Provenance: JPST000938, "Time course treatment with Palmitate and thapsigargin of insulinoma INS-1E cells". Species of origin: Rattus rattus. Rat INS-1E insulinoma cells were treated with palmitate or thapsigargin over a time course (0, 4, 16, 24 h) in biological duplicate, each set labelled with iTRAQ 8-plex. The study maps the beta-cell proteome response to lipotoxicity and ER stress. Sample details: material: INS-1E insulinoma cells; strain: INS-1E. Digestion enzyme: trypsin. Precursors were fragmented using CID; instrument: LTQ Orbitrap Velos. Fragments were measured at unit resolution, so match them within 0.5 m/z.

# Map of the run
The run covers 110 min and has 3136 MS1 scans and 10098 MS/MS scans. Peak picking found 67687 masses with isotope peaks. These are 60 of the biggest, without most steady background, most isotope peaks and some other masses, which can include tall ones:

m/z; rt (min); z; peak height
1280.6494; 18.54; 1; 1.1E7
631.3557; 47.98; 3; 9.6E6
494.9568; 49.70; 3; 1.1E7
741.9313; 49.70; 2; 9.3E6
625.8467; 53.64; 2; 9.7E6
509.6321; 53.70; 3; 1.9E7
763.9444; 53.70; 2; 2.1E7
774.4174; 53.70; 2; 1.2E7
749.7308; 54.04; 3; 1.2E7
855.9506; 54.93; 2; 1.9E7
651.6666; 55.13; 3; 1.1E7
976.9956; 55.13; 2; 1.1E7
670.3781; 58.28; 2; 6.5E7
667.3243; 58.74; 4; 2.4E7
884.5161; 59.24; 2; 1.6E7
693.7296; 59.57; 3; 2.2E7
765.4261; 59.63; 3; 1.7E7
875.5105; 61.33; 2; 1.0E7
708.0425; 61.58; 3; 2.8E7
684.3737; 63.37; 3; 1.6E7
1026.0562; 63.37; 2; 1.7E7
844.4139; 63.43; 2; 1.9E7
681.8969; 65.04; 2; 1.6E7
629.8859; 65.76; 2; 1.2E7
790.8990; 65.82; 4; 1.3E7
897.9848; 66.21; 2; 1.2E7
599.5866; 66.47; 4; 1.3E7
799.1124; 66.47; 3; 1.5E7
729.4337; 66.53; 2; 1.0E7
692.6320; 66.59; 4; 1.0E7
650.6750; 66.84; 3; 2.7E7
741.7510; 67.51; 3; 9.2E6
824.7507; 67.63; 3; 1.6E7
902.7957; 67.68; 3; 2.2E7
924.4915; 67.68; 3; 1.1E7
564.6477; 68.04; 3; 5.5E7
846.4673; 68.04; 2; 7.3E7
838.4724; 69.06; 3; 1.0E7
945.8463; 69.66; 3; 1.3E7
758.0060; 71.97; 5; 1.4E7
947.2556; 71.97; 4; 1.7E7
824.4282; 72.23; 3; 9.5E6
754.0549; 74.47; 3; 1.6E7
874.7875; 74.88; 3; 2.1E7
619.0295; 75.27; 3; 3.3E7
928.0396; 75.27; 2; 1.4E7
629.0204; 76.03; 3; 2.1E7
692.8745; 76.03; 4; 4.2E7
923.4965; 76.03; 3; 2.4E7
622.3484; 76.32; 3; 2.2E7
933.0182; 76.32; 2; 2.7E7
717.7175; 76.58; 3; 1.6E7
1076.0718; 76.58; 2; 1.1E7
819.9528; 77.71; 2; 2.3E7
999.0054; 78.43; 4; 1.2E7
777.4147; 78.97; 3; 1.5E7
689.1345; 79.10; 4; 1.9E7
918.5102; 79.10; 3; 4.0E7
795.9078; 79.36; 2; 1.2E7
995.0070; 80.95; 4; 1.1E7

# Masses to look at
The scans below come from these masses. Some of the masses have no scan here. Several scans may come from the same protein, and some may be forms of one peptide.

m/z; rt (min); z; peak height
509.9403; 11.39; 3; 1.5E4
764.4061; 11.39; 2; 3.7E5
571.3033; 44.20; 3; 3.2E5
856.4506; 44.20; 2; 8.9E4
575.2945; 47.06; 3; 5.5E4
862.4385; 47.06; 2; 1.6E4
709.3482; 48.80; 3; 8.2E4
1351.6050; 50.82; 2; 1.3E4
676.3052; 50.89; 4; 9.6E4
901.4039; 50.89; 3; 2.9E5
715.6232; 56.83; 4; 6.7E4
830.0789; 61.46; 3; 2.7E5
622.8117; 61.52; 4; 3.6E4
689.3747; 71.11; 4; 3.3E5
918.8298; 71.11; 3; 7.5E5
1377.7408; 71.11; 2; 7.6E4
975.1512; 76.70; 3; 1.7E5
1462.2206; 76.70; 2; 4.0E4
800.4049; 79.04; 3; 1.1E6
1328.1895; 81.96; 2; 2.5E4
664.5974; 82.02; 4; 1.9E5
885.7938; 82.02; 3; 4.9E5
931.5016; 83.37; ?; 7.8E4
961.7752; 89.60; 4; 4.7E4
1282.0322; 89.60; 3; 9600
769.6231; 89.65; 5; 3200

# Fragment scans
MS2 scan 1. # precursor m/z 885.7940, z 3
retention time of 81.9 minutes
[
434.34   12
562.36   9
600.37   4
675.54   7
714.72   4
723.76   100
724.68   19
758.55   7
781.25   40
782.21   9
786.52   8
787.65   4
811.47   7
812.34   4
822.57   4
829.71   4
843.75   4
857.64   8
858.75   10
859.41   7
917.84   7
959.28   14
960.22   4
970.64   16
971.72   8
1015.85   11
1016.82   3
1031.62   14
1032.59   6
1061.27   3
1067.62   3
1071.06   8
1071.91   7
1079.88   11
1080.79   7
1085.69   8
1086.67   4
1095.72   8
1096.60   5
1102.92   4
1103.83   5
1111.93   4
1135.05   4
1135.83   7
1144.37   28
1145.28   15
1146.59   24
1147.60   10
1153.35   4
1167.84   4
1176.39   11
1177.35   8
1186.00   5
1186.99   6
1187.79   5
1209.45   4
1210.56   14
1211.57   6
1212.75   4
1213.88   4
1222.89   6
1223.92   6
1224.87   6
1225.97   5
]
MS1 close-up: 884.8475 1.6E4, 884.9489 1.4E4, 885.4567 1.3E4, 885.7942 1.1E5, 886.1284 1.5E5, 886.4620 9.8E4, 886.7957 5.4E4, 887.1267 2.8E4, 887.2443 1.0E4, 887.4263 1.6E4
Possible identities:
* [+304.2054]-EQLM[+15.9949]ASDDFGRDLASVQALLR	0.99
Protein: Spectrin alpha chain, non-erythrocytic 1 (Sptan1, P16086, Rattus norvegicus)
Assignments: 434.34: b1 | 562.36: b2 | 600.37: y5 | 675.54: b3 | 723.76: y13++ | 781.25: y14++ | 786.52: y7 | 787.65: y7 13C | 822.57: b4 | 857.64: y8 | 970.64: y9 | 971.72: y9 13C | 1085.69: y10 | 1086.67: y10 13C | 1210.56: b8 | 1211.57: b8 13C

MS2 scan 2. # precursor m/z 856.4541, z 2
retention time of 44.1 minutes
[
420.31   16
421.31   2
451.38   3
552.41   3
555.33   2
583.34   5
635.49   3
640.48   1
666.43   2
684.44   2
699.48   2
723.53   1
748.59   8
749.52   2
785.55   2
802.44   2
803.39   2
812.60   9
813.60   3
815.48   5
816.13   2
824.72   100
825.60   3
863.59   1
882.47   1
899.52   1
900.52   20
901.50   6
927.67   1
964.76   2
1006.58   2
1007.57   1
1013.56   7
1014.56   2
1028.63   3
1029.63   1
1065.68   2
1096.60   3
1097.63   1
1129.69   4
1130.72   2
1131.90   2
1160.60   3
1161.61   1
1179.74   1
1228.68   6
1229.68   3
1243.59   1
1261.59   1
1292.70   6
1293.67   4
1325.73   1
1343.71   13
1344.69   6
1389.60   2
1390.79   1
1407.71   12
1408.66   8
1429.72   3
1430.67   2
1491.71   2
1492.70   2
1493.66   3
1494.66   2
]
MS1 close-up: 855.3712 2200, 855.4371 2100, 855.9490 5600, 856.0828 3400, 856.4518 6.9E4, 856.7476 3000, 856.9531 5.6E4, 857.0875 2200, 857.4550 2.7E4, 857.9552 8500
Possible identities:
* [+304.2054]-DYTTDLM[+15.9949]TK[+304.2054]	0.99
Protein: Progranulin (Grn, P23785, Rattus norvegicus)
Assignments: 420.31: b1 | 421.31: b1 13C | 451.38: y1 | 552.41: y2 | 583.34: b2 | 684.44: b3 | 699.48: y3 | 812.60: y4 | 813.60: y4 13C | 900.52: b5 | 901.50: b5 13C | 1013.56: b6 | 1014.56: b6 13C | 1028.63: y6 | 1029.63: y6 13C | 1129.69: y7 | 1130.72: y7 13C | 1160.60: b7 | 1161.61: b7 13C | 1292.70: y8 | 1293.67: y8 13C

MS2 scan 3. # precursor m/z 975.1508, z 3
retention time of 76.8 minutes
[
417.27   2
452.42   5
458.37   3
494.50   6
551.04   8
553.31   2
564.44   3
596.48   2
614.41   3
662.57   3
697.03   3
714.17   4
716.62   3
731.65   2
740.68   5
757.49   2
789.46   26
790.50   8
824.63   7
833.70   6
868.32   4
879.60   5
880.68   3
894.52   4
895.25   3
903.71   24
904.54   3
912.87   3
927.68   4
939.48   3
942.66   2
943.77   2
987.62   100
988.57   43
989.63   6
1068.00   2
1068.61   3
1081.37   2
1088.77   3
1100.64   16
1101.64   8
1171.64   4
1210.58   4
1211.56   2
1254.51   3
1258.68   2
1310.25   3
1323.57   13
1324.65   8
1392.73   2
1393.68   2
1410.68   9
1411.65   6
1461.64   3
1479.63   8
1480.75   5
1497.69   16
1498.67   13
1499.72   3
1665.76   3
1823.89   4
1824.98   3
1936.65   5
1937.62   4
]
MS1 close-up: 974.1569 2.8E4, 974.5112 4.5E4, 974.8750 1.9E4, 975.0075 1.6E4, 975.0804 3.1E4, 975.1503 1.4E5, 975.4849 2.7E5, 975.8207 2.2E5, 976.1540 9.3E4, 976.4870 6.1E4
Possible identities:
* [+304.2054]-FTYYTDDLSSPASALPTPQFNQR	0.99
Protein: Prickle-like protein 1 (Prickle1, Q71QF9, Rattus norvegicus)
Assignments: 417.27: y3 | 452.42: b1 | 494.50: y8++ | 551.04: y9++ | 553.31: b2 | 564.44: y4 | 714.17: y13++ | 716.62: b3 | 757.49: y14++ | 789.46: y6 | 790.50: y6 13C | 824.63: b12-H2O++ | 833.70: b12++ | 879.60: b4 | 880.68: b4 13C | 903.71: b14-H2O++ | 987.62: y8 | 988.57: y8 13C | 1068.00: b17++ | 1100.64: y9 | 1101.64: y9 13C | 1210.58: b7 | 1211.56: b7 13C | 1258.68: y11 | 1323.57: b8 | 1324.65: b8 13C | 1392.73: b9-H2O | 1393.68: b9-H2O 13C | 1410.68: b9 | 1411.65: b9 13C | 1479.63: b10-H2O | 1480.75: b10-H2O 13C | 1497.69: b10 | 1498.67: b10 13C | 1665.76: b12 | 1823.89: b14 | 1824.98: b14 13C

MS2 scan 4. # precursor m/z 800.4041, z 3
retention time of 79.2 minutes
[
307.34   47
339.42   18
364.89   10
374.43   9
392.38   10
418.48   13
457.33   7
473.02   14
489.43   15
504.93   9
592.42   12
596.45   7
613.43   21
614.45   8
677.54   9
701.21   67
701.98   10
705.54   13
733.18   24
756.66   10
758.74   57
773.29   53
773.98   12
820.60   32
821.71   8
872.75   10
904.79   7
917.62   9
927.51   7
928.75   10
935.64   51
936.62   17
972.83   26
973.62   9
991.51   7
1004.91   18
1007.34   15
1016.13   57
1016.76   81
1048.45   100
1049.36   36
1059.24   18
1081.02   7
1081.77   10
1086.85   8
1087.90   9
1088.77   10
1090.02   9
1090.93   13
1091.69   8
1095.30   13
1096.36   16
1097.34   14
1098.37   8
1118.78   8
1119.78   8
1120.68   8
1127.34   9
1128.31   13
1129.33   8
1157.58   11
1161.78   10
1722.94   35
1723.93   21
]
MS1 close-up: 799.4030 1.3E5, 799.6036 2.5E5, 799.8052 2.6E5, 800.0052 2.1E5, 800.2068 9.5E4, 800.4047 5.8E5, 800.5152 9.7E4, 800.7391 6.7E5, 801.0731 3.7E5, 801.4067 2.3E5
Possible identities:
* [+304.2054]-SSLLDDLLTESEDM[+15.9949]AQRR	0.99
Protein: Dynamin-1-like protein (Dnm1l, O35303, Rattus norvegicus)
Assignments: 339.42: y5++ | 392.38: b1 | 504.93: y8++ | 592.42: b3 | 677.54: y5 | 705.54: b4 | 733.18: y12++ | 820.60: b5 | 821.71: b5 13C | 904.79: y15++ | 917.62: b6-H2O | 935.64: b6 or b14++ | 991.51: y8-NH3 | 1004.91: y17++ | 1048.45: b7 | 1049.36: b7 13C | 1120.68: y9-NH3 | 1161.78: b8 | 1722.94: b13 | 1723.93: b13 13C

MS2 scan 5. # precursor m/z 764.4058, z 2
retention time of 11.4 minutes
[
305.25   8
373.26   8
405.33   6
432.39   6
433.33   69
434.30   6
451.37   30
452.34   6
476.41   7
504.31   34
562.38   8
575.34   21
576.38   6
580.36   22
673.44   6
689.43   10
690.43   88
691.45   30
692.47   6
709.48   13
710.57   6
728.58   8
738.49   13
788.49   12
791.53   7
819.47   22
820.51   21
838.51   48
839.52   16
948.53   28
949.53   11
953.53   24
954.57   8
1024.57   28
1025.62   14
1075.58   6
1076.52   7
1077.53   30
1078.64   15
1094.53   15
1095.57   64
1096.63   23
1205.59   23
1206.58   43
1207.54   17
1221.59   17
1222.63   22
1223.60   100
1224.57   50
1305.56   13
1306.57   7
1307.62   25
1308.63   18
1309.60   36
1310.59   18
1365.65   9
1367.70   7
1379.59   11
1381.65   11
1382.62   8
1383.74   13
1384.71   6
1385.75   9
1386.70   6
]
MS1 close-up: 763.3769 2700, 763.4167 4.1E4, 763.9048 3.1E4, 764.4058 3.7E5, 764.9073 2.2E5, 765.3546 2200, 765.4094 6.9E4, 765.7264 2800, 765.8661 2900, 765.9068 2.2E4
Possible identities:
* [+304.2054]-QAADEEEK[+304.2054]	0.99
Protein: Protein PRRC2A (Prrc2a, Q6MG48, Rattus norvegicus)
Assignments: 405.33: a1 | 433.33: b1 | 451.37: y1 | 452.34: y1 13C | 476.41: a2 | 504.31: b2 | 562.38: y2-H2O | 575.34: b3 | 576.38: b3 13C | 580.36: y2 | 673.44: b4-NH3 | 690.43: b4 | 691.45: b4 13C | 709.48: y3 | 710.57: y3 13C | 791.53: a5 | 819.47: b5 | 838.51: y4 | 839.52: y4 13C | 948.53: b6 | 949.53: b6 13C | 953.53: y5 | 954.57: y5 13C | 1024.57: y6 | 1025.62: y6 13C | 1077.53: b7 | 1078.64: b7 13C | 1095.57: y7 | 1096.63: y7 13C

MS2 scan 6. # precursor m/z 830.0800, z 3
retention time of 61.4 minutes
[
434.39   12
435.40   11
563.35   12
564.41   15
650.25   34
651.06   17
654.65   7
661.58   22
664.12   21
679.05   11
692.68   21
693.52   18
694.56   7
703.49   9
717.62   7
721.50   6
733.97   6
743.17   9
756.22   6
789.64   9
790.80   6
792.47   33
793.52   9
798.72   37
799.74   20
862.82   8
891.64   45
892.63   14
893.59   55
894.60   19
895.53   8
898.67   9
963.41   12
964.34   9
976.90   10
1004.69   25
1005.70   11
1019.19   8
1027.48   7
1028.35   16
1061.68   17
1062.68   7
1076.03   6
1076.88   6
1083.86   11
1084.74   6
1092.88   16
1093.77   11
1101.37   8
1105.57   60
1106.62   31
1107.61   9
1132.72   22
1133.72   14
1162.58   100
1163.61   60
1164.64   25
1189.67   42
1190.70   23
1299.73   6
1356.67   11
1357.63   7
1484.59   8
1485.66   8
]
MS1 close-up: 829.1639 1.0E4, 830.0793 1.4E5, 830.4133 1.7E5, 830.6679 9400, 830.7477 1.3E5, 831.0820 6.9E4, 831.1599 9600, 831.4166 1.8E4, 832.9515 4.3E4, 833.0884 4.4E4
Possible identities:
* [+304.2054]-EEGTAVLGAGHGPDAEEEFLR	0.99
Protein: Family with sequence similarity 98, member C (Fam98c, F1LQ27, Rattus norvegicus)
Assignments: 434.39: b1 | 435.40: y3 | 563.35: b2 | 564.41: y4 | 650.25: y11++ | 664.12: b11++ | 679.05: y12++ | 692.68: b12++ | 703.49: b4-H2O | 721.50: b4 | 733.97: y14-H2O++ | 743.17: y14++ | 789.64: b14-H2O++ | 792.47: b5 | 793.52: b5 13C | 798.72: b14++ | 891.64: b6 | 892.63: b6 13C | 893.59: y7 | 894.60: y7 13C | 898.67: b16++ | 963.41: b17++ or y19++ | 1004.69: b7 | 1005.70: b7 13C | 1027.48: b18++ | 1028.35: y20++ | 1061.68: b8 | 1062.68: b8 13C | 1101.37: b19++ | 1105.57: y9 | 1106.62: y9 13C | 1132.72: b9 | 1133.72: b9 13C | 1162.58: y10 | 1163.61: y10 13C | 1189.67: b10 | 1190.70: b10 13C | 1299.73: y11 | 1356.67: y12 | 1357.63: y12 13C

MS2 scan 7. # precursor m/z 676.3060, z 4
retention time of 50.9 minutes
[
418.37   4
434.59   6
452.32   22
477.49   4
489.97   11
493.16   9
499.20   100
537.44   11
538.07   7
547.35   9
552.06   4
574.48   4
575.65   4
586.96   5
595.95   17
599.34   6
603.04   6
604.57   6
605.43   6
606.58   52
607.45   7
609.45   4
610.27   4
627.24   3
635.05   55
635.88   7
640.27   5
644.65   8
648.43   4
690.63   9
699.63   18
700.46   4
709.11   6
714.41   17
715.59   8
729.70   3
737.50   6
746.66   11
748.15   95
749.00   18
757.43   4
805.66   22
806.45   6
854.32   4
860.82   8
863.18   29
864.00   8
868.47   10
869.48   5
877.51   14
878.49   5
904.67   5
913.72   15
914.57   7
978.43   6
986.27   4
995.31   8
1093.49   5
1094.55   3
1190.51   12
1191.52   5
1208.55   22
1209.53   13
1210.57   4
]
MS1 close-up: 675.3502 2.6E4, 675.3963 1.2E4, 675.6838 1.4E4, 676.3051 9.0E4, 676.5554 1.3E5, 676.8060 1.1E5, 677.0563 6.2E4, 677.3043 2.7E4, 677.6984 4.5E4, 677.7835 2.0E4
Possible identities:
* [+304.2054]-M[+15.9949]FDYTDDPEGPVM[+15.9949]PGSHSVER	0.99
Protein: Nuclear cap-binding protein subunit 1 (Ncbp1, Q56A27, Rattus norvegicus)
Assignments: 452.32: b1 | 489.97: b5++ | 499.20: y14+++ | 537.44: y15+++ | 547.35: b6++ | 599.34: b2 | 606.58: y11++ | 635.05: y12++ | 699.63: y13++ | 714.41: y6 or b3 | 746.66: b10++ | 748.15: y14++ | 805.66: y15++ | 863.18: y16++ | 868.47: y8 | 869.48: y8 13C | 877.51: b4 | 878.49: b4 13C | 913.72: y17++ | 978.43: b5 | 1093.49: b6 | 1094.55: b6 13C | 1190.51: b7-H2O | 1191.52: b7-H2O 13C | 1208.55: b7 | 1209.53: b7 13C

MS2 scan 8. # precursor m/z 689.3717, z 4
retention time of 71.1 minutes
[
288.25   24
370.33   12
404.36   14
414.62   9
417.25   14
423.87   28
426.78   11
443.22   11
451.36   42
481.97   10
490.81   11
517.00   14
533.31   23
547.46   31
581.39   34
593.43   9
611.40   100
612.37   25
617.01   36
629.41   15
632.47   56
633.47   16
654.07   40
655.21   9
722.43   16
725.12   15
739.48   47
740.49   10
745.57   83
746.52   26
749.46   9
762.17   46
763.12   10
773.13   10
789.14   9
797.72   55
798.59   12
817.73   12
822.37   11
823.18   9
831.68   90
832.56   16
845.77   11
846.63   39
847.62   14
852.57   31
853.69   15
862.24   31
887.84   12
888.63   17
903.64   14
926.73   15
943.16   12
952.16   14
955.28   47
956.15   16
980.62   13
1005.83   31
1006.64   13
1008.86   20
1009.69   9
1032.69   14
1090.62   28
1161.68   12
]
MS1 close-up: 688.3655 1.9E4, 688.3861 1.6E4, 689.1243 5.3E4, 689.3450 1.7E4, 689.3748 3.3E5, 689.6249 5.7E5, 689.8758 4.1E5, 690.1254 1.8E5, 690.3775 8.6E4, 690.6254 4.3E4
Possible identities:
* [+304.2054]-VEVITGEEAESNVLQIQC[+57.0215]K[+304.2054]	0.99
Protein: Ran-binding protein 3 (Ranbp3, A0A8I5ZVI9, Rattus norvegicus)
Assignments: 370.33: y3++ | 404.36: b1 | 426.78: y4++ | 451.36: y1 | 490.81: y5++ | 533.31: b2 | 547.46: y6++ | 593.43: y2-H2O | 611.40: y2 | 612.37: y2 13C | 617.01: b9++ | 632.47: b3 | 633.47: b3 13C | 654.07: y8++ | 722.43: y3-NH3 | 725.12: b11++ | 739.48: y3 | 740.49: y3 13C | 745.57: b4 | 746.52: b4 13C | 762.17: y10++ | 773.13: b12-H2O++ | 797.72: y11++ | 831.68: b13++ | 846.63: b5 | 847.62: b5 13C | 852.57: y4 | 853.69: y4 13C | 862.24: y12++ | 903.64: b6 | 926.73: y13++ | 943.16: b15-H2O++ | 952.16: b15++ | 955.28: y14++ | 980.62: y5 | 1005.83: y15++ | 1008.86: b16++ | 1032.69: b7 | 1161.68: b8

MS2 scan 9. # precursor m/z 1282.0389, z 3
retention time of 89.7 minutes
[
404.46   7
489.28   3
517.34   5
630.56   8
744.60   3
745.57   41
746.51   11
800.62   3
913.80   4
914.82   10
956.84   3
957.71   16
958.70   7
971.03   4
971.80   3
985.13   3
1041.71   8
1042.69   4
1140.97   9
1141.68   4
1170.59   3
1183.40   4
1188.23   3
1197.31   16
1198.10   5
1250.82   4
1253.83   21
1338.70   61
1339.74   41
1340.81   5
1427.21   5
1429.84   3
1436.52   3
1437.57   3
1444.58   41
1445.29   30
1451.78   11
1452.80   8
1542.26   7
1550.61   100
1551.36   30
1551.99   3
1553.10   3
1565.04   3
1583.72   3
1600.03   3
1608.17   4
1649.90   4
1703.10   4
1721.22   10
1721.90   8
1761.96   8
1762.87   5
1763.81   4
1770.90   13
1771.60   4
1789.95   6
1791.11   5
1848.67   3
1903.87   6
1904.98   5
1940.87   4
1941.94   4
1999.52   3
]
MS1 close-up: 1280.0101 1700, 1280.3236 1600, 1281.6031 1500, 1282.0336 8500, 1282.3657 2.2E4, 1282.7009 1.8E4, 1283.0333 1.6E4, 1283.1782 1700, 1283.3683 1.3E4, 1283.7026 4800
Possible identities:
* [+304.2054]-VLLDPDGREEATGGLLGGPQLLPAEGALFLTTYR	0.90
Protein: SET binding factor 2 (Sbf2, A0A8I6A009, Rattus norvegicus)
Assignments: 404.46: b1 | 517.34: b2 | 630.56: b3 | 745.57: b4 | 746.51: b4 13C | 800.62: y6 | 913.80: y7 | 914.82: b15++ | 957.71: b6 | 958.70: b6 13C | 971.03: b16++ | 1041.71: y9 | 1042.69: y9 13C | 1140.97: b20++ | 1188.23: b21-H2O++ | 1197.31: b21++ | 1253.83: b22++ | 1338.70: y12 | 1339.74: y12 13C | 1444.58: y28++ | 1451.78: y13 | 1452.80: y13 13C | 1550.61: y30++ | 1565.04: y14 | 1608.17: y31++ | 1721.22: y33++ | 1789.95: y16 | 1791.11: y16 13C

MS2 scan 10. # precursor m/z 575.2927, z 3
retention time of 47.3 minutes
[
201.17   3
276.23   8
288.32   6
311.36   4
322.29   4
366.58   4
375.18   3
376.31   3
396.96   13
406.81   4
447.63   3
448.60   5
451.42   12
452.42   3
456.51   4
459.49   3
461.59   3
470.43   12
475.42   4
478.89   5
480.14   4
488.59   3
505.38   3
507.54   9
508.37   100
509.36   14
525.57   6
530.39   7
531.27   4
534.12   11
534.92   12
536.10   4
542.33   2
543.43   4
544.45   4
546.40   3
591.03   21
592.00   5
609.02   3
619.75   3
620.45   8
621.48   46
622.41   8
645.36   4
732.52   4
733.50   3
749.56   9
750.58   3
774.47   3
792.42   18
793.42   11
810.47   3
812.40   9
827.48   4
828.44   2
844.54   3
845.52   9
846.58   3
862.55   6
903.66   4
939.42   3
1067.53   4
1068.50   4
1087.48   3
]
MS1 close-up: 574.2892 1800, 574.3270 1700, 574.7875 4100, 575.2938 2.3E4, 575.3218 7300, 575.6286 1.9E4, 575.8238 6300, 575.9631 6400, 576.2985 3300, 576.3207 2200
Possible identities:
* [+304.2054]-TESSHEQWLFR	0.98
Protein: Filamin A interacting protein 1-like (Filip1l, D4A900, Rattus norvegicus)
Assignments: 322.29: y2 | 507.54: a2 | 508.37: y7++ | 621.48: y4 | 645.36: b8++ | 749.56: y5 | 750.58: y5 13C

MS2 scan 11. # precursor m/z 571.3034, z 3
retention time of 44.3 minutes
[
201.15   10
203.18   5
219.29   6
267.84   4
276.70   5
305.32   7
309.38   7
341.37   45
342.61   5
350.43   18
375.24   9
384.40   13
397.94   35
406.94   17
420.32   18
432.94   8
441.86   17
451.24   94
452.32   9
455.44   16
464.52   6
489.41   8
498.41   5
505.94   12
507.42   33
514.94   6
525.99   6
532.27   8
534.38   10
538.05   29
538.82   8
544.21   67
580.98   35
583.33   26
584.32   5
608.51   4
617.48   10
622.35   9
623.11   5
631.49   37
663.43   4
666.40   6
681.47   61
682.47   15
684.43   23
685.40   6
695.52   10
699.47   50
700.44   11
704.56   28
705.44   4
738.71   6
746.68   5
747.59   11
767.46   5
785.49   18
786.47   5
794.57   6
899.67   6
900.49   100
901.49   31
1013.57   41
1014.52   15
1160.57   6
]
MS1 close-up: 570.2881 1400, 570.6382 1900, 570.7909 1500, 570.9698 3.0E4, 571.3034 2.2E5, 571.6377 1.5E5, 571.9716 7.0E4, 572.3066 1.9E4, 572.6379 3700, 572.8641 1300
Same neutral mass as scan 2, in a different charge state and at about the same time. Shared peaks include that scan's b1, b2, b3, b5, b6, b7 and y3.
Possible identities:
* [+304.2054]-DYTTDLM[+15.9949]TK[+304.2054]	0.99
Protein: Progranulin (Grn, P23785, Rattus norvegicus)
Assignments: 276.70: y2++ | 350.43: y3++ | 384.40: b4-H2O++ | 397.94: y4-H2O++ | 406.94: y4++ | 420.32: b1 | 441.86: b5-H2O++ | 455.44: y5-H2O++ | 464.52: y5++ | 498.41: b6-H2O++ | 505.94: y6-H2O++ | 507.42: b6++ | 514.94: y6++ | 534.38: y2-H2O | 580.98: b7++ | 583.33: b2 | 584.32: b2 13C | 622.35: b8-H2O++ | 631.49: b8++ | 666.40: b3-H2O | 681.47: y3-H2O | 684.43: b3 | 685.40: b3 13C | 699.47: y3 | 700.44: y3 13C | 767.46: b4-H2O | 785.49: b4 | 786.47: b4 13C | 794.57: y4-H2O | 900.49: b5 | 901.49: b5 13C | 1013.57: b6 | 1014.52: b6 13C | 1160.57: b7

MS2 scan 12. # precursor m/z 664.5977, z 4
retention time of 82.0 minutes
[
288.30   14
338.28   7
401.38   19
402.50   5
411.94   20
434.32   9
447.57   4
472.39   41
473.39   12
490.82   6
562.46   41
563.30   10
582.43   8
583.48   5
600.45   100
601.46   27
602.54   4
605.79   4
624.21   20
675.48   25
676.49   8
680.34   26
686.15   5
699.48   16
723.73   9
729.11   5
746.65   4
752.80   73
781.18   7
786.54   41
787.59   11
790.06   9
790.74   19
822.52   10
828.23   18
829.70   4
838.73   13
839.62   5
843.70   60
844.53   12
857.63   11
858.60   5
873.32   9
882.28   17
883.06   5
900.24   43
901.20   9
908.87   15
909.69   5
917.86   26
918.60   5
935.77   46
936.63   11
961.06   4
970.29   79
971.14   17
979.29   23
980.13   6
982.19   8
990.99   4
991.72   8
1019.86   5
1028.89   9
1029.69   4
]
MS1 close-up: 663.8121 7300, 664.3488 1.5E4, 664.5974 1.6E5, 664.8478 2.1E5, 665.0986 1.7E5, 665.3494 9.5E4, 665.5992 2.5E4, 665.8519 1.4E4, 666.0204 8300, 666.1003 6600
The same neutral mass as scan 1, at another charge and at about the same time. The peaks in common include scan 1's b2, b3, b4, y5, y7, y8, y13++ and y14++.
Possible identities:
* [+304.2054]-EQLM[+15.9949]ASDDFGRDLASVQALLR	0.99
Protein: Spectrin alpha chain, non-erythrocytic 1 (Sptan1, P16086, Rattus norvegicus)
Assignments: 288.30: y2 | 401.38: y3 | 402.50: y3 13C | 411.94: b4++ | 434.32: b1 | 472.39: y4 | 473.39: y4 13C | 562.46: b2 | 563.30: b2 13C | 582.43: y5-H2O | 600.45: y5 | 601.46: y5 13C | 675.48: b3 | 676.49: b3 13C | 699.48: y6 | 723.73: y13++ | 781.18: y14++ | 786.54: y7 | 787.59: y7 13C | 822.52: b4 | 838.73: y15++ | 843.70: b12++ | 857.63: y8 | 858.60: y8 13C | 882.28: y16++ | 900.24: b13++ | 917.86: y17++ | 935.77: b14++ | 970.29: b15-H2O++ | 979.29: b15++ | 982.19: y18-H2O++ | 990.99: y18++ | 1028.89: b16++

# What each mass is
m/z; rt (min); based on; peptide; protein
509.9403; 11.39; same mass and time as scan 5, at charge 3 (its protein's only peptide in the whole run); [+304.2054]-QAADEEEK[+304.2054]; Prrc2a (rests on one peptide)
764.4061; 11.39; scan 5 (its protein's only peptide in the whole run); [+304.2054]-QAADEEEK[+304.2054]; Prrc2a (rests on one peptide)
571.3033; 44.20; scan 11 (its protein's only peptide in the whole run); [+304.2054]-DYTTDLM[+15.9949]TK[+304.2054]; Grn (rests on one peptide)
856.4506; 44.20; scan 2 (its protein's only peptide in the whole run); [+304.2054]-DYTTDLM[+15.9949]TK[+304.2054]; Grn (rests on one peptide)
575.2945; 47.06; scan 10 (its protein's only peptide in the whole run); [+304.2054]-TESSHEQWLFR; Filip1l (rests on one peptide)
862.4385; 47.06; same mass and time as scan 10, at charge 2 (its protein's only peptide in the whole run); [+304.2054]-TESSHEQWLFR; Filip1l (rests on one peptide)
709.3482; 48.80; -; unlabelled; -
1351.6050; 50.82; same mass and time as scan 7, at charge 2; [+304.2054]-M[+15.9949]FDYTDDPEGPVM[+15.9949]PGSHSVER; Ncbp1
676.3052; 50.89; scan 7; [+304.2054]-M[+15.9949]FDYTDDPEGPVM[+15.9949]PGSHSVER; Ncbp1
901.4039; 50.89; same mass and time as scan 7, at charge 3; [+304.2054]-M[+15.9949]FDYTDDPEGPVM[+15.9949]PGSHSVER; Ncbp1
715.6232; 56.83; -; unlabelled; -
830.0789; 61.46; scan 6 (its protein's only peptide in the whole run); [+304.2054]-EEGTAVLGAGHGPDAEEEFLR; Fam98c (rests on one peptide)
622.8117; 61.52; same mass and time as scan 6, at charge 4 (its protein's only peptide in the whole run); [+304.2054]-EEGTAVLGAGHGPDAEEEFLR; Fam98c (rests on one peptide)
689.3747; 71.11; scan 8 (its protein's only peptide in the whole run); [+304.2054]-VEVITGEEAESNVLQIQC[+57.0215]K[+304.2054]; Ranbp3 (rests on one peptide)
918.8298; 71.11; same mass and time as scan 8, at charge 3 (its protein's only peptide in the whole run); [+304.2054]-VEVITGEEAESNVLQIQC[+57.0215]K[+304.2054]; Ranbp3 (rests on one peptide)
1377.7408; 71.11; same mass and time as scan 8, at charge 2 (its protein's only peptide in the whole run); [+304.2054]-VEVITGEEAESNVLQIQC[+57.0215]K[+304.2054]; Ranbp3 (rests on one peptide)
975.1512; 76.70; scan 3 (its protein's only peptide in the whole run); [+304.2054]-FTYYTDDLSSPASALPTPQFNQR; Prickle1 (rests on one peptide)
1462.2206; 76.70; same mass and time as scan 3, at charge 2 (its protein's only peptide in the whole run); [+304.2054]-FTYYTDDLSSPASALPTPQFNQR; Prickle1 (rests on one peptide)
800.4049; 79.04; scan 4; [+304.2054]-SSLLDDLLTESEDM[+15.9949]AQRR; Dnm1l
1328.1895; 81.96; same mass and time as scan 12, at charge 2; [+304.2054]-EQLM[+15.9949]ASDDFGRDLASVQALLR; Sptan1
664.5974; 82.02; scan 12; [+304.2054]-EQLM[+15.9949]ASDDFGRDLASVQALLR; Sptan1
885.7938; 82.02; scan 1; [+304.2054]-EQLM[+15.9949]ASDDFGRDLASVQALLR; Sptan1
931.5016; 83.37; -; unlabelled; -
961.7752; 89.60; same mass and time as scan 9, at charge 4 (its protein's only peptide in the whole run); [+304.2054]-VLLDPDGREEATGGLLGGPQLLPAEGALFLTTYR; Sbf2 (rests on one peptide)
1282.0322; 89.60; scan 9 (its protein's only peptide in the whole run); [+304.2054]-VLLDPDGREEATGGLLGGPQLLPAEGALFLTTYR; Sbf2 (rests on one peptide)
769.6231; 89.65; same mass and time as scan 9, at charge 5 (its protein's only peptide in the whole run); [+304.2054]-VLLDPDGREEATGGLLGGPQLLPAEGALFLTTYR; Sbf2 (rests on one peptide)